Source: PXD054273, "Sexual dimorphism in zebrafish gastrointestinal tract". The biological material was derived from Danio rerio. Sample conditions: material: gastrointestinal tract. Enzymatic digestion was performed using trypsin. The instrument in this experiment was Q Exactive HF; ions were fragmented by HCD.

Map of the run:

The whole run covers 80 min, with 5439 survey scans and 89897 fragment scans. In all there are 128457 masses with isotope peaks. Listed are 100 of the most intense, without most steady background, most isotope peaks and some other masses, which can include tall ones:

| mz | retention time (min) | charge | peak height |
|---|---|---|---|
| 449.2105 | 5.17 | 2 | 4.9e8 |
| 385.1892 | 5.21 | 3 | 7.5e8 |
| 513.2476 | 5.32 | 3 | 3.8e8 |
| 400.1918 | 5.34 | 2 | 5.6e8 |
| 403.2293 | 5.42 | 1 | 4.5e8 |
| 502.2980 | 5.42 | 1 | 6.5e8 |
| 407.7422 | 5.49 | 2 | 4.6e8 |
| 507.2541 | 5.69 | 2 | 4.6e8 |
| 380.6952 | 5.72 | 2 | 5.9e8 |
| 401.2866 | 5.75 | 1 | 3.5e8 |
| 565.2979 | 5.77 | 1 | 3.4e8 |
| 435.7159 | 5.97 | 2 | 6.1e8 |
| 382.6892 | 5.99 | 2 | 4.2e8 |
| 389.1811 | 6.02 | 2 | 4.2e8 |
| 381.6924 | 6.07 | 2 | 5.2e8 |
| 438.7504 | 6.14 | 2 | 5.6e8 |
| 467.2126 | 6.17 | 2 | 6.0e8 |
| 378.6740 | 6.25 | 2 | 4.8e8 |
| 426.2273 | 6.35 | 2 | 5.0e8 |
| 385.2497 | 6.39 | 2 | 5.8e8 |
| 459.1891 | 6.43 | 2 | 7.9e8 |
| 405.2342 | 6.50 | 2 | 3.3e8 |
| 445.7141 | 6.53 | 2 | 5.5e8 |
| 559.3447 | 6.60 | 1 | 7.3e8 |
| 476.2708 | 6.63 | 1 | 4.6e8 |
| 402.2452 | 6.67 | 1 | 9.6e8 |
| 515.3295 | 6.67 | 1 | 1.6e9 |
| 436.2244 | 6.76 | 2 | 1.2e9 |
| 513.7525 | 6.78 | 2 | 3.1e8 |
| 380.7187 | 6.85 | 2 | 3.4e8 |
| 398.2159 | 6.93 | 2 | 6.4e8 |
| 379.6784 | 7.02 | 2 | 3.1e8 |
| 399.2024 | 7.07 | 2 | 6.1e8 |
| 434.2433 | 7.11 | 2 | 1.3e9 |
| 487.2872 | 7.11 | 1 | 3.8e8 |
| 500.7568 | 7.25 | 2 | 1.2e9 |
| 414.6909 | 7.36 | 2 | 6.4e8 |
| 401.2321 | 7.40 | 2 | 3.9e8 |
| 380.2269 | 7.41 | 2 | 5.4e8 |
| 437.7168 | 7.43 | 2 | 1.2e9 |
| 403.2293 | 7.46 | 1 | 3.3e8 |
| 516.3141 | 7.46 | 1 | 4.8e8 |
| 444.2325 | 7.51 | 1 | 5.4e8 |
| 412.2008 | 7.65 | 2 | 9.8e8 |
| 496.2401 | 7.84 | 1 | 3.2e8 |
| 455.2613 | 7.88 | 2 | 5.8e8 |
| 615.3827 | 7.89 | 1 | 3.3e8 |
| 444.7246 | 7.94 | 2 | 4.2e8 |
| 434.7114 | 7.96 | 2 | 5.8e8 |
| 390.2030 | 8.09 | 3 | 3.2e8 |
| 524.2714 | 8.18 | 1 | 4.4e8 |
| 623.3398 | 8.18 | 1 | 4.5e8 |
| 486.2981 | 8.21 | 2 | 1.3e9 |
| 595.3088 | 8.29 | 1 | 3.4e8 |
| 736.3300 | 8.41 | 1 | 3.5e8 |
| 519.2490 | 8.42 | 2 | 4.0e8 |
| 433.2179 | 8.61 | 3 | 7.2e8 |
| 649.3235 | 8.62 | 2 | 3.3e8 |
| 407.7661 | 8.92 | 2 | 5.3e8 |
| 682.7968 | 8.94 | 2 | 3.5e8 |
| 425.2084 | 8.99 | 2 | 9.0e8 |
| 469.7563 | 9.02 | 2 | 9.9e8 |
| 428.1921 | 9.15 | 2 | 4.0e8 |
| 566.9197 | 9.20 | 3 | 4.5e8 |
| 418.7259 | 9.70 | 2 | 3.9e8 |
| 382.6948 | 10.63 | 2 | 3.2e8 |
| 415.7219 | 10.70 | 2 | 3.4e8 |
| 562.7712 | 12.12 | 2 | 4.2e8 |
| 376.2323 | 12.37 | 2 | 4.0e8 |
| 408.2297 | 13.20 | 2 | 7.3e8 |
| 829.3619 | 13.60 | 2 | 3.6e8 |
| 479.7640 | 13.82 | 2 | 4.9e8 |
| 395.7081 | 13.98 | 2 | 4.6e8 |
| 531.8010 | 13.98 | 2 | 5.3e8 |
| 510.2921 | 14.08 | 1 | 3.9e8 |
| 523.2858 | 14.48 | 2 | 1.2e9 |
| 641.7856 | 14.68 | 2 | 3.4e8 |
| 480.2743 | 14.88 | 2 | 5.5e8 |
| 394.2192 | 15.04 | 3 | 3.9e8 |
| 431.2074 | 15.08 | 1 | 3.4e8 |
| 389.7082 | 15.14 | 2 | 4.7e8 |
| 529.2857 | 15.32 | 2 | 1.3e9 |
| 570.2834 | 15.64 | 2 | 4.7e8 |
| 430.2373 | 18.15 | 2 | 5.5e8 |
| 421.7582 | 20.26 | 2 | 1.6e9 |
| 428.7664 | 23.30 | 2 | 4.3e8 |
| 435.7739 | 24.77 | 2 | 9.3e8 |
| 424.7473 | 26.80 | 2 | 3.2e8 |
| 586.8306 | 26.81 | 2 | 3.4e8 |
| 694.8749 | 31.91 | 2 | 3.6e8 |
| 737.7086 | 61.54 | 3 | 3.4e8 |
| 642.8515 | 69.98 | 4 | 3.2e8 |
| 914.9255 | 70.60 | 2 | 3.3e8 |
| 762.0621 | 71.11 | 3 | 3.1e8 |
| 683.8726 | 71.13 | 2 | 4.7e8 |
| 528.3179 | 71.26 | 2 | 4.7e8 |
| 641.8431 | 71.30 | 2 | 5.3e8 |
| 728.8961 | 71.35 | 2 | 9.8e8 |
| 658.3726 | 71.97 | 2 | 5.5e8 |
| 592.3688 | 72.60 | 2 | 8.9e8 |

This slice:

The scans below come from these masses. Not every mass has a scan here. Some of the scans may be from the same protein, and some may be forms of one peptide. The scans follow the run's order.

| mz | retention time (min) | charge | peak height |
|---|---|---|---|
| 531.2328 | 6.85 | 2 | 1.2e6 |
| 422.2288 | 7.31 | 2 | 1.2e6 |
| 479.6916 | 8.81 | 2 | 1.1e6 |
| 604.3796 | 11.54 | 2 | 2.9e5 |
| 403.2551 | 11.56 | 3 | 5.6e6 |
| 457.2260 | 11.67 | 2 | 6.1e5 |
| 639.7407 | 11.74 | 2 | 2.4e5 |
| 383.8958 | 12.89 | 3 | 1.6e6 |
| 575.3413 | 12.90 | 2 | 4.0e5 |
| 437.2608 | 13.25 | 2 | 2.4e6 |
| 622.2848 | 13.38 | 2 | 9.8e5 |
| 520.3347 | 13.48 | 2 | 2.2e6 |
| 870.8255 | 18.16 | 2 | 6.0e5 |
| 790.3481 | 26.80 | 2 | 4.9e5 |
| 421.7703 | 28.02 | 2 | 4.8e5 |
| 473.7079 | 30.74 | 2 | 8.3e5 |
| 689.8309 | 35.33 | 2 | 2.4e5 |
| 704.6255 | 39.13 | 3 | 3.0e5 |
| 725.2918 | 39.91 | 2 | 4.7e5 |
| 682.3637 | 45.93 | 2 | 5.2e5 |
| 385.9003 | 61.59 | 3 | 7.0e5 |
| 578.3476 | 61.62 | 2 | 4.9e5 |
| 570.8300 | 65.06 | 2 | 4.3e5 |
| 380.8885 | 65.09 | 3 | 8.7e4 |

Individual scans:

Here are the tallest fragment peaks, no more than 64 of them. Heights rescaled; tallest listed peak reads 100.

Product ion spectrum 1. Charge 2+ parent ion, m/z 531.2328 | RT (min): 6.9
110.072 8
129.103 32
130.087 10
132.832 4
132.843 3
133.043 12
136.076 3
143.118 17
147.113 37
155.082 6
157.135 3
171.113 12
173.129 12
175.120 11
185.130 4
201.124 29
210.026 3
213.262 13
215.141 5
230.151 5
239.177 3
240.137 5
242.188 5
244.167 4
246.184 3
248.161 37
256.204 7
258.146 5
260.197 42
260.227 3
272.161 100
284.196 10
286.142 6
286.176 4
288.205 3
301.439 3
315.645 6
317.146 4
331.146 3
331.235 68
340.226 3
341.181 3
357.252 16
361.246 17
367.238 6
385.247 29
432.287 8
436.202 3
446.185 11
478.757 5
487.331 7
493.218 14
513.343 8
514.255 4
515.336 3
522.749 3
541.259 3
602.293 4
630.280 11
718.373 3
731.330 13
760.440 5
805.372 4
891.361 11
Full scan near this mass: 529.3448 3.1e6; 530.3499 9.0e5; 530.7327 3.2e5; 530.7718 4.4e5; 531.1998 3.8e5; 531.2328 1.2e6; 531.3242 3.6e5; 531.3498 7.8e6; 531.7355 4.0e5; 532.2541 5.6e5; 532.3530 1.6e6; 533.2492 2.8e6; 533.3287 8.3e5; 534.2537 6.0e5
Assignment: GLC(cam)THGTC(cam)R 0.99
From: Fibrillin-2b isoform X2 (fbn2b, A0AC58IF03)
Fragment matches: immonium H 110.072, immonium C(cam) 133.043, a2 143.118, b2 171.113, y1 175.120, y5^2 315.645, b3 331.146, y3 436.202, y7^2 446.185, y4 493.218, y5 630.280, y6 731.330, y7 891.361

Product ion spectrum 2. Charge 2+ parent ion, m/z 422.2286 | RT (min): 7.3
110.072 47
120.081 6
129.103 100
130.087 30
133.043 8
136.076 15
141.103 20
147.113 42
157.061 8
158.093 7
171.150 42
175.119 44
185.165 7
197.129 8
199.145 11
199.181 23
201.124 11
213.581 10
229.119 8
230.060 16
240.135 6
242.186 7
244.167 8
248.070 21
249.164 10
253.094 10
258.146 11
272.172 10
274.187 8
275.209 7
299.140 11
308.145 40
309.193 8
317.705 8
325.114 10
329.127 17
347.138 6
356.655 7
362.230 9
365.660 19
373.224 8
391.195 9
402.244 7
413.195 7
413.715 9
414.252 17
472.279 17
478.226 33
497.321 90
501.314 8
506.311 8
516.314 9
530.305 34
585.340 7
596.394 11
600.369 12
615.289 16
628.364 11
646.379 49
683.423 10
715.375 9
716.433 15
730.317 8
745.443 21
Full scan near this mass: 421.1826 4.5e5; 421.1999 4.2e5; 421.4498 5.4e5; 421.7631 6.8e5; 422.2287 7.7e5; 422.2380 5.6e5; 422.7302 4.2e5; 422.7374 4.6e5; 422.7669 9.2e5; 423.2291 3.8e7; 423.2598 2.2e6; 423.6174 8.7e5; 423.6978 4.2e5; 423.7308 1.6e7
Assignment: C(cam)SVPKPR 0.95
From: Fibrillin-2b isoform X2 (fbn2b, A0AC58IF03)
Fragment matches: a1 133.043, y1-NH3 158.093, y1 175.119, b2-H2O 230.060, b2 248.070, y4^2 249.164, y2 272.172, b3-H2O 329.127, b3 347.138, parent-NH3^2 413.715, y4 497.321, y5 596.394, y6 683.423

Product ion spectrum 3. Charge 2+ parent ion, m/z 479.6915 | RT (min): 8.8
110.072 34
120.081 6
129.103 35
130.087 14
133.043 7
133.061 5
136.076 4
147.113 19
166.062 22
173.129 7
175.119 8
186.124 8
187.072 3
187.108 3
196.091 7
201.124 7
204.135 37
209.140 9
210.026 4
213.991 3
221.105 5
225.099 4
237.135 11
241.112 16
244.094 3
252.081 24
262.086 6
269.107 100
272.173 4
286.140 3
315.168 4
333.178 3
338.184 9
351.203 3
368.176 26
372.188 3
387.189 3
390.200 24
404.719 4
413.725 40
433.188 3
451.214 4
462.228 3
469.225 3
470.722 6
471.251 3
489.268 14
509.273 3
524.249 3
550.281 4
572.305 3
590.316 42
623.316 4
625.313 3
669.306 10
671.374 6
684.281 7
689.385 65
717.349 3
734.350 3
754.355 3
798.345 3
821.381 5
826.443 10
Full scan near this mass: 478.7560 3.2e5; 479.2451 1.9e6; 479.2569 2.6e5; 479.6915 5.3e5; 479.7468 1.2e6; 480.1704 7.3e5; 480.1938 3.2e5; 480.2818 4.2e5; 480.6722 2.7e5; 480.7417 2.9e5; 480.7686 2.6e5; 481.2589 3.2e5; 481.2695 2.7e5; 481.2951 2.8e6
Assignment: C(cam)EC(cam)SAGFK 0.80; C(cam)EC(cam)SAFGK 0.10
From: Fibrillin-2b isoform X2 (fbn2b, A0AC58IF03), if the peptide is right
Fragment matches (first sequence): immonium F 120.081, y1-H2O 129.103, y1-NH3 130.087, a1 133.043, y1 147.113, a2 262.086, y3 351.203, y5 509.273, y6 669.306, y7 798.345
Likely also present: MHVTVGEGK, charge 2, m/z 479.25; its peaks: y2 204.135, b2 269.107, y3 333.178, b3 368.176, y4 390.200, b4 469.225, y5 489.268, y6 590.316, b6 625.313, y7 689.385, b7 754.355, y8 826.443

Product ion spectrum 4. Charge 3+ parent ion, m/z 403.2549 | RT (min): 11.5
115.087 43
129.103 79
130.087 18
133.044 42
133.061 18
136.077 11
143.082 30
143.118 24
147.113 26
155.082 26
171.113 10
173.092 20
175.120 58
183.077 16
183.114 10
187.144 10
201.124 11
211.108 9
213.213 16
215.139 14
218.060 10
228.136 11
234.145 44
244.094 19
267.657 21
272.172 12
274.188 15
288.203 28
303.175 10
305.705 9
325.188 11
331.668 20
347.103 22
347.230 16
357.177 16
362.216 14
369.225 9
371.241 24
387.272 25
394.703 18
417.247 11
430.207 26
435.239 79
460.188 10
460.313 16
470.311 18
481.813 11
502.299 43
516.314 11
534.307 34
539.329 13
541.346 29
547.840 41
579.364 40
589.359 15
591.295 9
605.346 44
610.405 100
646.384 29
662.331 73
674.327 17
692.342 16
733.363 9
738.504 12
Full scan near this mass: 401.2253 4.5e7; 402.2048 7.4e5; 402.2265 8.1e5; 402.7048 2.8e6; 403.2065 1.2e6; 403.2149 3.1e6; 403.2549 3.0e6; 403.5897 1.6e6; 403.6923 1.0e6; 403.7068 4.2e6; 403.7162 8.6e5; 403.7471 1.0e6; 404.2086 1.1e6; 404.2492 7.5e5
Assignment: INELKPLKPR 0.60; INELKPIKPR 0.35
From: Neutral alpha-glucosidase AB (ganabb, F1Q6Z9)
Fragment matches (first sequence): y1 175.120, b2-NH3 211.108, b2 228.136, y2 272.172, y5^2 305.705, b3 357.177, y8-H2O^2 481.813, y9-NH3^2 539.329, y9^2 547.840, y5 610.405, y6 738.504

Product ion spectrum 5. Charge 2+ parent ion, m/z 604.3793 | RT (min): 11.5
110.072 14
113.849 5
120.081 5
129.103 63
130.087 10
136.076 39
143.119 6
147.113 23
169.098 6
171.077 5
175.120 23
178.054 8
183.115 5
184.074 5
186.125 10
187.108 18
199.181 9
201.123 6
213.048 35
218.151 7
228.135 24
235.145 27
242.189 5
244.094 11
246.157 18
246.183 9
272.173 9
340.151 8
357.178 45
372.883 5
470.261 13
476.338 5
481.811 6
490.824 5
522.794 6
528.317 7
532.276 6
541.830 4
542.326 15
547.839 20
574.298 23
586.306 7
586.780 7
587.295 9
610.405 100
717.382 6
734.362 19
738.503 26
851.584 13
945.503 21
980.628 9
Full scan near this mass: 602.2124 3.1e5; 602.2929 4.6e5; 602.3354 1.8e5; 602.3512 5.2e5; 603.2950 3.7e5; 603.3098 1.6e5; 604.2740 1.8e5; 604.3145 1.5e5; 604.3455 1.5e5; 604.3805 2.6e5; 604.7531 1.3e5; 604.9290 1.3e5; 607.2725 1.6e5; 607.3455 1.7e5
Assignment: INELKPLKPR 0.60; INELKPIKPR 0.35
From: Neutral alpha-glucosidase AB (ganabb, F1Q6Z9)
Fragment matches (first sequence): y1 175.120, b2 228.135, y2 272.173, b3-NH3 340.151, b3 357.178, b4 470.261, y8-H2O^2 481.811, y9^2 547.839, y5 610.405, y6 738.503, y7 851.584, y8 980.628

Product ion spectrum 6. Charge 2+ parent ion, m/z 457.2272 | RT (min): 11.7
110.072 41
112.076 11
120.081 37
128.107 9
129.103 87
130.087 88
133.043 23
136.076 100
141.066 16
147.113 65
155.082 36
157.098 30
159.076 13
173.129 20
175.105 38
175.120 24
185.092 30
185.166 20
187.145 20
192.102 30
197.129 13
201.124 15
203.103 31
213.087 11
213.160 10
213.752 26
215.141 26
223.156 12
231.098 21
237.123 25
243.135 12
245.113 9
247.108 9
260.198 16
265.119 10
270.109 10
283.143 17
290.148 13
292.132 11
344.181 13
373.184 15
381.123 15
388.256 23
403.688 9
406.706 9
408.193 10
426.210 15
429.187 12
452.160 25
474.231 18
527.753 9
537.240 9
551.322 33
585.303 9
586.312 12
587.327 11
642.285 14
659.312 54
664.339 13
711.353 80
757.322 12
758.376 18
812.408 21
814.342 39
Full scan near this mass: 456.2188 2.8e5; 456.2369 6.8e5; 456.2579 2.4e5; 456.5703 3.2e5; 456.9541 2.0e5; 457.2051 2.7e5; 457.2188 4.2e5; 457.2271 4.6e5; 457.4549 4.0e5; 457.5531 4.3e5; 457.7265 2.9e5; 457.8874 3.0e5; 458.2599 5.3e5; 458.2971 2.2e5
Assignment: TTC(cam)YGAIK 0.99
From: Fibrillin-2b isoform X2 (fbn2b, A0AC58IF03)
Fragment matches: y1-H2O 129.103, y1-NH3 130.087, immonium C(cam) 133.043, immonium Y 136.076, y1 147.113, a2 175.105, b2-H2O 185.092, b2 203.103, y2 260.198, int YGA 292.132, int C(cam)YG 381.123, y4 388.256, y7^2 406.706, int C(cam)YGA 452.160, y5 551.322, y6 711.353, y7 812.408

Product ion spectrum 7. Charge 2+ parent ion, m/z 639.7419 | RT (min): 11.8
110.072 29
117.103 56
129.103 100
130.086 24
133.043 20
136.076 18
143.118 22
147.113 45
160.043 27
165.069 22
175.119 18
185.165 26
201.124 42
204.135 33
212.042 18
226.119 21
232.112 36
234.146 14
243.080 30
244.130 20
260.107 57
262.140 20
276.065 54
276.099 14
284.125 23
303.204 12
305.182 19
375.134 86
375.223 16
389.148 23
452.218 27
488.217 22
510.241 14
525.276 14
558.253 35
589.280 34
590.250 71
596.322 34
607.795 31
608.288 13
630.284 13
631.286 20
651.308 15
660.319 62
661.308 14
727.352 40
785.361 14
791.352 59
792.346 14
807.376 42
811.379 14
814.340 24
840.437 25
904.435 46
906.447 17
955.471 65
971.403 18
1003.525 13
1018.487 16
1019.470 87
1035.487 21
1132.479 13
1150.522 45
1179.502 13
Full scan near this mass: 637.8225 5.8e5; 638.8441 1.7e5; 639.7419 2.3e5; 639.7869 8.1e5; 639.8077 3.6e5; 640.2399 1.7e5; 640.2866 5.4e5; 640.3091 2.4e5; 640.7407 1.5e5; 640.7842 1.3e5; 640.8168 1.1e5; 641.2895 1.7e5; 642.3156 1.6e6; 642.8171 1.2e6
Assignment: M(ox)C(cam)C(cam)C(cam)AYNVGK 0.90
From: Fibrillin-2b isoform X2 (fbn2b, A0AC58IF03)
Fragment matches: y1-H2O 129.103, y1-NH3 130.086, immonium C(cam) 133.043, immonium Y 136.076, y1 147.113, y2 204.135, y3 303.204, y7 811.379, y8 971.403
Likely also present: VC(cam)DLMAHM(ox)ASK, charge 2, m/z 639.79; its peaks: y2 234.146, b2 260.107, y3 305.182, b3 375.134, y4 452.218, b4 488.217, y5 589.280, y6 660.319, y7 791.352, y8 904.435, y9 1019.470, y10 1179.502

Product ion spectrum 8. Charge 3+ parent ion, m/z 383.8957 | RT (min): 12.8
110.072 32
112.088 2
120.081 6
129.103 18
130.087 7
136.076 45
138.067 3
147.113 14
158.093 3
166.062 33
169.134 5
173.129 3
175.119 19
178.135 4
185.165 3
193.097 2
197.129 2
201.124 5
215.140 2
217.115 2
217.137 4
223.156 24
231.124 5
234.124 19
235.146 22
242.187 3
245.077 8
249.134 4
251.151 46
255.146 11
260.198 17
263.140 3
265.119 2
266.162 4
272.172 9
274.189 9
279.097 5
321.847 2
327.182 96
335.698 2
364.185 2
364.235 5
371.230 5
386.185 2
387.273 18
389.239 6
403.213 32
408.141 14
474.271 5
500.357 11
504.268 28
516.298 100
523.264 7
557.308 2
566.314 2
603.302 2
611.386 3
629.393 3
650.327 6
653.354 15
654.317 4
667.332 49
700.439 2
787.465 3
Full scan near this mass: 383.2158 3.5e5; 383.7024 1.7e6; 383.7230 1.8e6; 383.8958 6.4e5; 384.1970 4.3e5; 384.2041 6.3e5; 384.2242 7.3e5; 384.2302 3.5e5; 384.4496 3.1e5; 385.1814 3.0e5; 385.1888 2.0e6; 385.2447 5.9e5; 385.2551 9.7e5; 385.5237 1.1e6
Assignment: KHPSAELLVR 0.90
From: a variant or close relative of Neutral alpha-glucosidase AB (ganabb, F1Q6Z9)
Fragment matches: immonium H 110.072, immonium R-NH3 112.088, y1-NH3 158.093, y1 175.119, b4-NH3^2 217.115, b2-NH3 249.134, b2 266.162, y2 274.189, y3 387.273, y4 500.357, y5-H2O 611.386, b6 650.327, y6 700.439, y7 787.465

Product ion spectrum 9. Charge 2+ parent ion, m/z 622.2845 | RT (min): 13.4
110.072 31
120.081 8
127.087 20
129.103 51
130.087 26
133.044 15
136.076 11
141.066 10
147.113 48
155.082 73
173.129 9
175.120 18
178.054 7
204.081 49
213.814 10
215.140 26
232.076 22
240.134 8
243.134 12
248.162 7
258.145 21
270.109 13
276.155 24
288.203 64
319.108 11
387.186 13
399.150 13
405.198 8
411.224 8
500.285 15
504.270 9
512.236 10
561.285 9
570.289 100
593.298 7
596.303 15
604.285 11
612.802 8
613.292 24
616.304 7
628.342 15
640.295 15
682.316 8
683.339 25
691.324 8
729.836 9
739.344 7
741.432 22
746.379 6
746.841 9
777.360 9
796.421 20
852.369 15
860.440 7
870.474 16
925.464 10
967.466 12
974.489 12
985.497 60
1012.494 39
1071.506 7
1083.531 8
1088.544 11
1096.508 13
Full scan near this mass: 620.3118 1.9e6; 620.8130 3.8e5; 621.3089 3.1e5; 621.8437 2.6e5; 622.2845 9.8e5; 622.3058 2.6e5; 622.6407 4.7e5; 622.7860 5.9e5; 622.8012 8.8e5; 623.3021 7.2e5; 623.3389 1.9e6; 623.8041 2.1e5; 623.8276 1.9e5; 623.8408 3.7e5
Assignment: C(cam)ASELSGQYTK 0.99
From: Fibrillin-2b isoform X2 (fbn2b, A0AC58IF03)
Fragment matches: y1-H2O 129.103, y1-NH3 130.087, a1 133.044, immonium Y 136.076, y1 147.113, a2 204.081, b2 232.076, int LSG-H2O 240.134, y2 248.162, int LSG 258.145, b3 319.108, int ELSG 387.186, y3 411.224, y5 596.303, y6 683.339, y7 796.421, y8 925.464, y9 1012.494, y10 1083.531

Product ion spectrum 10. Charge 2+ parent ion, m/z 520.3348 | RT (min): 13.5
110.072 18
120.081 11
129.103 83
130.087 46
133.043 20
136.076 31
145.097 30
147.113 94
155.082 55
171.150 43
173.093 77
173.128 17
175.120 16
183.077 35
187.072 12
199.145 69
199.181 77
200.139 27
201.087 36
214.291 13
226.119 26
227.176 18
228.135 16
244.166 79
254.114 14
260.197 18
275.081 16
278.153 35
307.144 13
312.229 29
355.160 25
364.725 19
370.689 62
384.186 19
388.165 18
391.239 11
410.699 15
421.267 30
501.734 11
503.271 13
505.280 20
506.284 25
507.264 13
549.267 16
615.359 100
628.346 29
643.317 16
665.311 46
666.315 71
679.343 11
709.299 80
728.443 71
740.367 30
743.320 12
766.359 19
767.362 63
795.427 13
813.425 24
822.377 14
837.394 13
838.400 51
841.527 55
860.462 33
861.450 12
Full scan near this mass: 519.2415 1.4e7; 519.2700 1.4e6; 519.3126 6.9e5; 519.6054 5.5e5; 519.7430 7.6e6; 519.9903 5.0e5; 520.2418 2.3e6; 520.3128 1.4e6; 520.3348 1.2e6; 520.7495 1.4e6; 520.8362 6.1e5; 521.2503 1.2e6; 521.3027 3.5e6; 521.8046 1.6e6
Assignment: VVILGASKPR 0.90
From: Neutral alpha-glucosidase AB (ganabb, F1Q6Z9)
Fragment matches: a2 171.150, y1 175.120, b2 199.145, b3 312.229, y7^2 364.725, y8^2 421.267, y6 615.359, y7 728.443, y8 841.527

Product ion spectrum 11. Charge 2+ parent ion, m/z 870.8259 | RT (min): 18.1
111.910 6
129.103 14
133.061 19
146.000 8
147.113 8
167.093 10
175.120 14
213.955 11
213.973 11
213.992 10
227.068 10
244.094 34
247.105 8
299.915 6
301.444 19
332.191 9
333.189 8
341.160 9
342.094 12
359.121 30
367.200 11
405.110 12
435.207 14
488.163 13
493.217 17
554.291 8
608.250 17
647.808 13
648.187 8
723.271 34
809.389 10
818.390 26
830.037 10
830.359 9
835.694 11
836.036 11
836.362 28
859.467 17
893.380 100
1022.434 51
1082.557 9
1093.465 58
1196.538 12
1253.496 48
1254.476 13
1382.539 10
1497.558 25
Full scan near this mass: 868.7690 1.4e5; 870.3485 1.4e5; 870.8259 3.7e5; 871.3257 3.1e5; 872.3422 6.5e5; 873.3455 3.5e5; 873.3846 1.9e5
Assignment: DQDEC(cam)AEGLDDC(cam)ASR 0.99
From: Fibrillin-2b isoform X2 (fbn2b, A0AC58IF03)
Fragment matches: y1 175.120, b2-NH3 227.068, b2 244.094, y3 333.189, b3-NH3 342.094, b3 359.121, int DEC(cam) 405.110, b4 488.163, y4 493.217, y5 608.250, b5 648.187, y6 723.271, y7 836.362, y8 893.380, y9 1022.434, y10 1093.465, y11 1253.496, y12 1382.539, y13 1497.558

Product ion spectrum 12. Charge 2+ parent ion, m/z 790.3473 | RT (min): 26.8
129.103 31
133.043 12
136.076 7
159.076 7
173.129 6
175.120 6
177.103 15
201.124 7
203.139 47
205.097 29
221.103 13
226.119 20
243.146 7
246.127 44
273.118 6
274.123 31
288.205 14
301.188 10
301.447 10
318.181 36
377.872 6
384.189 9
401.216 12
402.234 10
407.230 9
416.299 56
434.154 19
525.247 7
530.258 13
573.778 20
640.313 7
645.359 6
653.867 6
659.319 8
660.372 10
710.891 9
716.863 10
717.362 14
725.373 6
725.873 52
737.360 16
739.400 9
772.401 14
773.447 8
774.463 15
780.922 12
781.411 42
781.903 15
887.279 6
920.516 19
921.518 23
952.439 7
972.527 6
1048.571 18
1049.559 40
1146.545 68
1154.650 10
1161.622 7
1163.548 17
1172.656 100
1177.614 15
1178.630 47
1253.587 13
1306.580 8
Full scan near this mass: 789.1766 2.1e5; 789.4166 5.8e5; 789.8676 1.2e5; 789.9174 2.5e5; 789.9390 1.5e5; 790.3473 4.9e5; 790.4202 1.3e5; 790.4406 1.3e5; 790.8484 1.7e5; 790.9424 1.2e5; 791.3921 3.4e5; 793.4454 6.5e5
Assignment: C(cam)IC(cam)PPGYEVQNDK 0.65; something unlisted 0.35
From: Fibrillin-2b isoform X2 (fbn2b, A0AC58IF03), if the peptide is right
Fragment matches: y1-H2O 129.103, a1 133.043, immonium Y 136.076, a2 246.127, b2 274.123, b3 434.154, y9^2 525.247, y10^2 573.778, y8 952.439, y10 1146.545, y11 1306.580

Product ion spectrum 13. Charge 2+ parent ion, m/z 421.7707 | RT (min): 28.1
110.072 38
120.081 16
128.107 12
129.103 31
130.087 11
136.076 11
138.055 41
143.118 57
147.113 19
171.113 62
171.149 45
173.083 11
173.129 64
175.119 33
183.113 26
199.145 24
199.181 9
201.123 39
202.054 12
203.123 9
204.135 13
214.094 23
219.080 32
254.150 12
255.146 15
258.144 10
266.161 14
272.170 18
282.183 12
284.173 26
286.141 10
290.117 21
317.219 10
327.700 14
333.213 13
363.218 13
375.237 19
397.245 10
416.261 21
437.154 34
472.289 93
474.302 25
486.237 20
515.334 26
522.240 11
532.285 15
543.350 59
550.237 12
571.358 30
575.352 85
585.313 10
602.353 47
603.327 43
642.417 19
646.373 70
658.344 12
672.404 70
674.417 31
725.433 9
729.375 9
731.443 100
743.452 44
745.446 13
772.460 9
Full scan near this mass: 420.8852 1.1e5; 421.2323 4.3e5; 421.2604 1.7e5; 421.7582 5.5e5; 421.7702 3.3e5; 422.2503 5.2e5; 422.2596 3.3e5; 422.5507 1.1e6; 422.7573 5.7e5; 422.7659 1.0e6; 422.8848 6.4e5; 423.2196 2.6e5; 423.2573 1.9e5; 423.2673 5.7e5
Assignment: VTVPISVK 0.99
From: Receptor-interacting protein 1 (ripk1l, Q0MSH9)
Fragment matches: y1-H2O 129.103, y1-NH3 130.087, y1 147.113, a2 173.129, b2-H2O 183.113, b2 201.123, b3-H2O 282.183, y3 333.213, b4 397.245, y5 543.350, y6 642.417
Likely also present: AM(ox)AM(ox)LIATFHK, charge 3, m/z 422.55; its peaks: b2 219.080, y2 284.173, b3 290.117, b4 437.154, y4 532.285, b5 550.237, y5 603.327

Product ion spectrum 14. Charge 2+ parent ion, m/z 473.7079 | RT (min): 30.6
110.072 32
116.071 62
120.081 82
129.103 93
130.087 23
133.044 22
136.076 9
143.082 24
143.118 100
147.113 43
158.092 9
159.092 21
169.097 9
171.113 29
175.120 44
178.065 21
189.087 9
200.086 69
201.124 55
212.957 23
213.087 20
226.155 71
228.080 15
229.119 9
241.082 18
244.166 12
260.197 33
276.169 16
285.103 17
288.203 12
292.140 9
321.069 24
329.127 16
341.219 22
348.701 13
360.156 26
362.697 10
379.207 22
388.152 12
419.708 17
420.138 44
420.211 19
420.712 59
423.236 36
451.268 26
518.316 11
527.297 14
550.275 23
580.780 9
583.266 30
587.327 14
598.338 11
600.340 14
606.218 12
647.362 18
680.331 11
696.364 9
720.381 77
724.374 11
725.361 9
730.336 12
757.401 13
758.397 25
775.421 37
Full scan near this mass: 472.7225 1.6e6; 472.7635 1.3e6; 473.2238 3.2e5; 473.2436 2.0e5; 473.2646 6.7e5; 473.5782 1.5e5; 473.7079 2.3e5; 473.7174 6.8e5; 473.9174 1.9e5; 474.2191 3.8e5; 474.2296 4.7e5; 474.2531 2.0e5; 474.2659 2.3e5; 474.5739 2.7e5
Assignment: ESFC(cam)FTR 0.90
From: Fibrillin-2b isoform X2 (fbn2b, A0AC58IF03)
Fragment matches: immonium F 120.081, immonium C(cam) 133.044, y1-NH3 158.092, y1 175.120, a2 189.087, y2 276.169, y4^2 292.140, y3 423.236, y4 583.266, y5 730.336
Likely also present: C(cam)C(cam)VWPKP, charge 2, m/z 473.72; its peaks: y1 116.071, y2 244.166, b2 321.069, y3 341.219, b3 420.138, y4 527.297, b4 606.218

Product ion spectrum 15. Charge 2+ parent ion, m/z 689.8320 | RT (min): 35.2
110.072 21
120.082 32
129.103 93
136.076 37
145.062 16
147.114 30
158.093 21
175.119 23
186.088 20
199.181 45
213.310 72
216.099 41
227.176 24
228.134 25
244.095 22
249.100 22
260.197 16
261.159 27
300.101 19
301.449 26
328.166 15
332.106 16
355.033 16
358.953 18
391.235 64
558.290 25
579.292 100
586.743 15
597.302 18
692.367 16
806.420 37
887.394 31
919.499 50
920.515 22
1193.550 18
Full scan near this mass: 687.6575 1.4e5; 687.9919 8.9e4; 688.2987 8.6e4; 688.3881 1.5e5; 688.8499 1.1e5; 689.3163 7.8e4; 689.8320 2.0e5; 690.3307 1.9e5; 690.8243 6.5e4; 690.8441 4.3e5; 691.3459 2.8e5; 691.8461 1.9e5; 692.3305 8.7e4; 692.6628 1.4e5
Assignment: NANC(cam)INIPGSYR 0.99
From: Fibrillin-2b isoform X2 (fbn2b, A0AC58IF03)
Fragment matches: immonium Y 136.076, a2 158.093, y1 175.119, b2 186.088, y5 579.292, y10^2 597.302, y6 692.367, y7 806.420, y8 919.499

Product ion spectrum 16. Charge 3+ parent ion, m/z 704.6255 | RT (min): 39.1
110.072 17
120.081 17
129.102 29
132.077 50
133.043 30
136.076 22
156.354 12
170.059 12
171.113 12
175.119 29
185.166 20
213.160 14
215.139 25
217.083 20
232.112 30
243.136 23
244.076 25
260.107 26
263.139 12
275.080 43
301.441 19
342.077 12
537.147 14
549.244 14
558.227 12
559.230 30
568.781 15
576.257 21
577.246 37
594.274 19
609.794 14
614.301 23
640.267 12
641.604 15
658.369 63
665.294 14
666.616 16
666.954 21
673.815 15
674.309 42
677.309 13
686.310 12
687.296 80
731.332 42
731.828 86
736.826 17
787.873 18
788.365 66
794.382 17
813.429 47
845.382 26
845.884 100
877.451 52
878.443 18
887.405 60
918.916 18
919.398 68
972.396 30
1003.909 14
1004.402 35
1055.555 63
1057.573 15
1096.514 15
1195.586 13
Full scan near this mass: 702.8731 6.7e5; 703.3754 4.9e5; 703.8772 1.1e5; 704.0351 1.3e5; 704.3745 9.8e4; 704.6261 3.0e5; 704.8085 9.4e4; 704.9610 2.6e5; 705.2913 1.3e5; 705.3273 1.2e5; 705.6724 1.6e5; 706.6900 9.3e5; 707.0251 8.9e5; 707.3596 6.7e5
Assignment: NC(cam)M(ox)DIDEC(cam)ERDPLLC(cam)R 0.99
From: Fibrillin-2b isoform X2 (fbn2b, A0AC58IF03)
Fragment matches: immonium C(cam) 133.043, y1 175.119, b2 275.080, b4 537.147, y9^2 609.794, y5 658.369, y15^3 666.616, y15^3 13C 666.954, y10^2 674.309, y11^2 731.828, y12^2 788.365, y13^2 845.884, y14^2 919.398

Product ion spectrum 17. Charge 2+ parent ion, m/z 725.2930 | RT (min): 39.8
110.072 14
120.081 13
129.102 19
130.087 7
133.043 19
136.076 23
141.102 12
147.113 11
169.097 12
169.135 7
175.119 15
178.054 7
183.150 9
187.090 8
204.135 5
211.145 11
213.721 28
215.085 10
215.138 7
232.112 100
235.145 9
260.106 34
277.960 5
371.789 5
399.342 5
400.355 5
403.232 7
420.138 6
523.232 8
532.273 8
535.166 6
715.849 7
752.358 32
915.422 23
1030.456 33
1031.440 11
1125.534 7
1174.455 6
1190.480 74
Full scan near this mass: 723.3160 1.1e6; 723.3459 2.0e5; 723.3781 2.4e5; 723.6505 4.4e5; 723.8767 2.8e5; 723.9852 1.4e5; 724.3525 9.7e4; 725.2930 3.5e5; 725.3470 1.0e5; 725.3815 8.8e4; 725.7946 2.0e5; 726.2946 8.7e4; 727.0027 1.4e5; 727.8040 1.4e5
Assignment: C(cam)VC(cam)DYGYELDR 0.99
From: Fibrillin-2b isoform X2 (fbn2b, A0AC58IF03)
Fragment matches: a1 133.043, immonium Y 136.076, y1 175.119, a2 232.112, b2 260.106, y3 403.232, b3 420.138, y4 532.273, b4 535.166, y6 752.358, y7 915.422, y8 1030.456, y9 1190.480

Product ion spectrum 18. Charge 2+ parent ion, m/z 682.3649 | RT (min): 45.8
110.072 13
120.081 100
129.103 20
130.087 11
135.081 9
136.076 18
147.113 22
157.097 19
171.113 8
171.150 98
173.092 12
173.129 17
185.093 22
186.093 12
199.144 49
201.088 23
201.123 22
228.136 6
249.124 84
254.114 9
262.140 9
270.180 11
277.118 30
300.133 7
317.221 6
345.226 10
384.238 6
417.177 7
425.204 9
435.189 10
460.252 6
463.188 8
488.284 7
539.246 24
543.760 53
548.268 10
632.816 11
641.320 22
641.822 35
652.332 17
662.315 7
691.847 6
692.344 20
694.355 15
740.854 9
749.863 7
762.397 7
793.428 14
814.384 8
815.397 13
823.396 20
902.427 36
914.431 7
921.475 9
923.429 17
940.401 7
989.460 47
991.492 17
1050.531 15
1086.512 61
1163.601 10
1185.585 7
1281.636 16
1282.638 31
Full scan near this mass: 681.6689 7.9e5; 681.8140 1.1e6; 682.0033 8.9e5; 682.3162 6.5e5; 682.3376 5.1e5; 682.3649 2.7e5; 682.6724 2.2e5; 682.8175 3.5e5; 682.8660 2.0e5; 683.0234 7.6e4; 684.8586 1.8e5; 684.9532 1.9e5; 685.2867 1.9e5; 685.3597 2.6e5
Assignment: TVIEQVYAN(deam)GIR 0.90
From: E3 ubiquitin-protein ligase MARCHF6 (marchf6, A0A8M2BAR2)
Fragment matches: immonium Y 136.076, a2 173.129, b2 201.123, y3 345.226, y4 460.252, y6 694.355, y7 793.428, y8 921.475, y9 1050.531, y10 1163.601

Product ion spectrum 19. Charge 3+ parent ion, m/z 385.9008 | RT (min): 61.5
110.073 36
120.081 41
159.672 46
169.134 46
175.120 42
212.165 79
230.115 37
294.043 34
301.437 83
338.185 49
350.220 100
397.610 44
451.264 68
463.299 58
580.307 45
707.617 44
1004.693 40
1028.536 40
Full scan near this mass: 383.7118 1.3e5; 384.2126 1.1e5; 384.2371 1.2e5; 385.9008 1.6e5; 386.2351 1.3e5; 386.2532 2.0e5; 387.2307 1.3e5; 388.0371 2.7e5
Assignment: VHLLLELYR 0.99
From: Neutral alpha-glucosidase AB (ganabb, F1Q6Z9)
Fragment matches: immonium H 110.073, y1 175.120, y2 338.185, b3 350.220, y3 451.264, b4 463.299, y4 580.307

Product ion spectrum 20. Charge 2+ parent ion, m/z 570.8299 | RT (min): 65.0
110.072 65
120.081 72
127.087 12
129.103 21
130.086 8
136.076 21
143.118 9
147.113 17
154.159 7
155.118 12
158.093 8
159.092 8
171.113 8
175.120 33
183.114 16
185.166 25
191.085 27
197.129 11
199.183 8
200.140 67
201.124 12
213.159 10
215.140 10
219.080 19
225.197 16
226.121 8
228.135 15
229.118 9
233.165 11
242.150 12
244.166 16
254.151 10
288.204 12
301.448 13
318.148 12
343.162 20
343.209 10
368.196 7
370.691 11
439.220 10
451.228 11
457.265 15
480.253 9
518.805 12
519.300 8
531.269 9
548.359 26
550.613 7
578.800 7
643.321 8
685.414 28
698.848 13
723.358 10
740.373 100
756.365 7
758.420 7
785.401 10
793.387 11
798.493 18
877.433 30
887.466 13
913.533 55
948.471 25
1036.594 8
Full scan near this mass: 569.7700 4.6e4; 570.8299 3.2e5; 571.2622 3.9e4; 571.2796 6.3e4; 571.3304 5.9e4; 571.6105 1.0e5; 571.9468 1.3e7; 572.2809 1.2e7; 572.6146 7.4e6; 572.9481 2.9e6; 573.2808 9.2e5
Assignment: NIDLHFIIR 0.99
From: E3 ubiquitin-protein ligase MARCHF6 (marchf6, A0A8M2BAR2)
Fragment matches: immonium H 110.072, immonium F 120.081, y1-NH3 158.093, y1 175.120, a2 200.140, int ID-CO 201.124, b2 228.135, int ID 229.118, y2 288.204, b3 343.162, y5^2 343.209, b6^2 370.691, b4-NH3 439.220, y7^2 457.265, y4 548.359, y5 685.414, b6-NH3 723.358, b6 740.373, y6 798.493, y7 913.533

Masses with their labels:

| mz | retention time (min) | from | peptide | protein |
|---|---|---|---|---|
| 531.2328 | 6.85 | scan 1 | GLC(cam)THGTC(cam)R | fbn2b |
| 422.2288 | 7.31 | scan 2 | C(cam)SVPKPR | fbn2b |
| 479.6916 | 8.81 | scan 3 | C(cam)EC(cam)SAGFK (uncertain) | fbn2b, if the peptide is right |
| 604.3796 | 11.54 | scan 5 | INELKPLKPR (I or L uncertain) | ganabb |
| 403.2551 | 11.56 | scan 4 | INELKPLKPR (I or L uncertain) | ganabb |
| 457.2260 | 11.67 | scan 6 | TTC(cam)YGAIK | fbn2b |
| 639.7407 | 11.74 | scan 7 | M(ox)C(cam)C(cam)C(cam)AYNVGK | fbn2b |
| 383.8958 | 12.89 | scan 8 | KHPSAELLVR | a variant or close relative of ganabb |
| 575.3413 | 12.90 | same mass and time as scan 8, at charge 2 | KHPSAELLVR | a variant or close relative of ganabb |
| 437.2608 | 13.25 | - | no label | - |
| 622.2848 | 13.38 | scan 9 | C(cam)ASELSGQYTK | fbn2b |
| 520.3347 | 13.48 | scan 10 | VVILGASKPR | ganabb |
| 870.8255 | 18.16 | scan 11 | DQDEC(cam)AEGLDDC(cam)ASR | fbn2b |
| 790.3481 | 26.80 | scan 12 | C(cam)IC(cam)PPGYEVQNDK (uncertain) | fbn2b, if the peptide is right |
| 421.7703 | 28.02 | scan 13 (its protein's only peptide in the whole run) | VTVPISVK | ripk1l (rests on one peptide) |
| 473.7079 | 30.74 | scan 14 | ESFC(cam)FTR | fbn2b |
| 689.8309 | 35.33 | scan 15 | NANC(cam)INIPGSYR | fbn2b |
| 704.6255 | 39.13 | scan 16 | NC(cam)M(ox)DIDEC(cam)ERDPLLC(cam)R | fbn2b |
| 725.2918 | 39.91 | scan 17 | C(cam)VC(cam)DYGYELDR | fbn2b |
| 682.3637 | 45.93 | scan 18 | TVIEQVYAN(deam)GIR | marchf6 |
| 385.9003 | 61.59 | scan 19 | VHLLLELYR | ganabb |
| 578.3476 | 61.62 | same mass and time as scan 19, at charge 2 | VHLLLELYR | ganabb |
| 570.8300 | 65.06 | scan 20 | NIDLHFIIR | marchf6 |
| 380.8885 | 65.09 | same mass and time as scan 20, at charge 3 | NIDLHFIIR | marchf6 |

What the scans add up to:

- Scans 1, 2, 6, 7, 9, 11, 14, 15, 16 and 17: 10 peptides of Fibrillin-2b isoform X2 (fbn2b, A0AC58IF03). These scans cover residues 344-354, 664-671, 1042-1050, 1115-1130, 1475-1485, 1720-1729, 1824-1835, 2061-2067, 2073-2079 and 2254-2268 of its 2868 residues. Scans 3 and 12 may belong here too.
- Scans 4, 5, 8, 10 and 19: 4 peptides of Neutral alpha-glucosidase AB (ganabb, F1Q6Z9) or of its close relatives.
- Scans 18 and 20: 2 peptides of E3 ubiquitin-protein ligase MARCHF6 (marchf6, A0A8M2BAR2). These scans cover residues 814-834 of its 936 residues.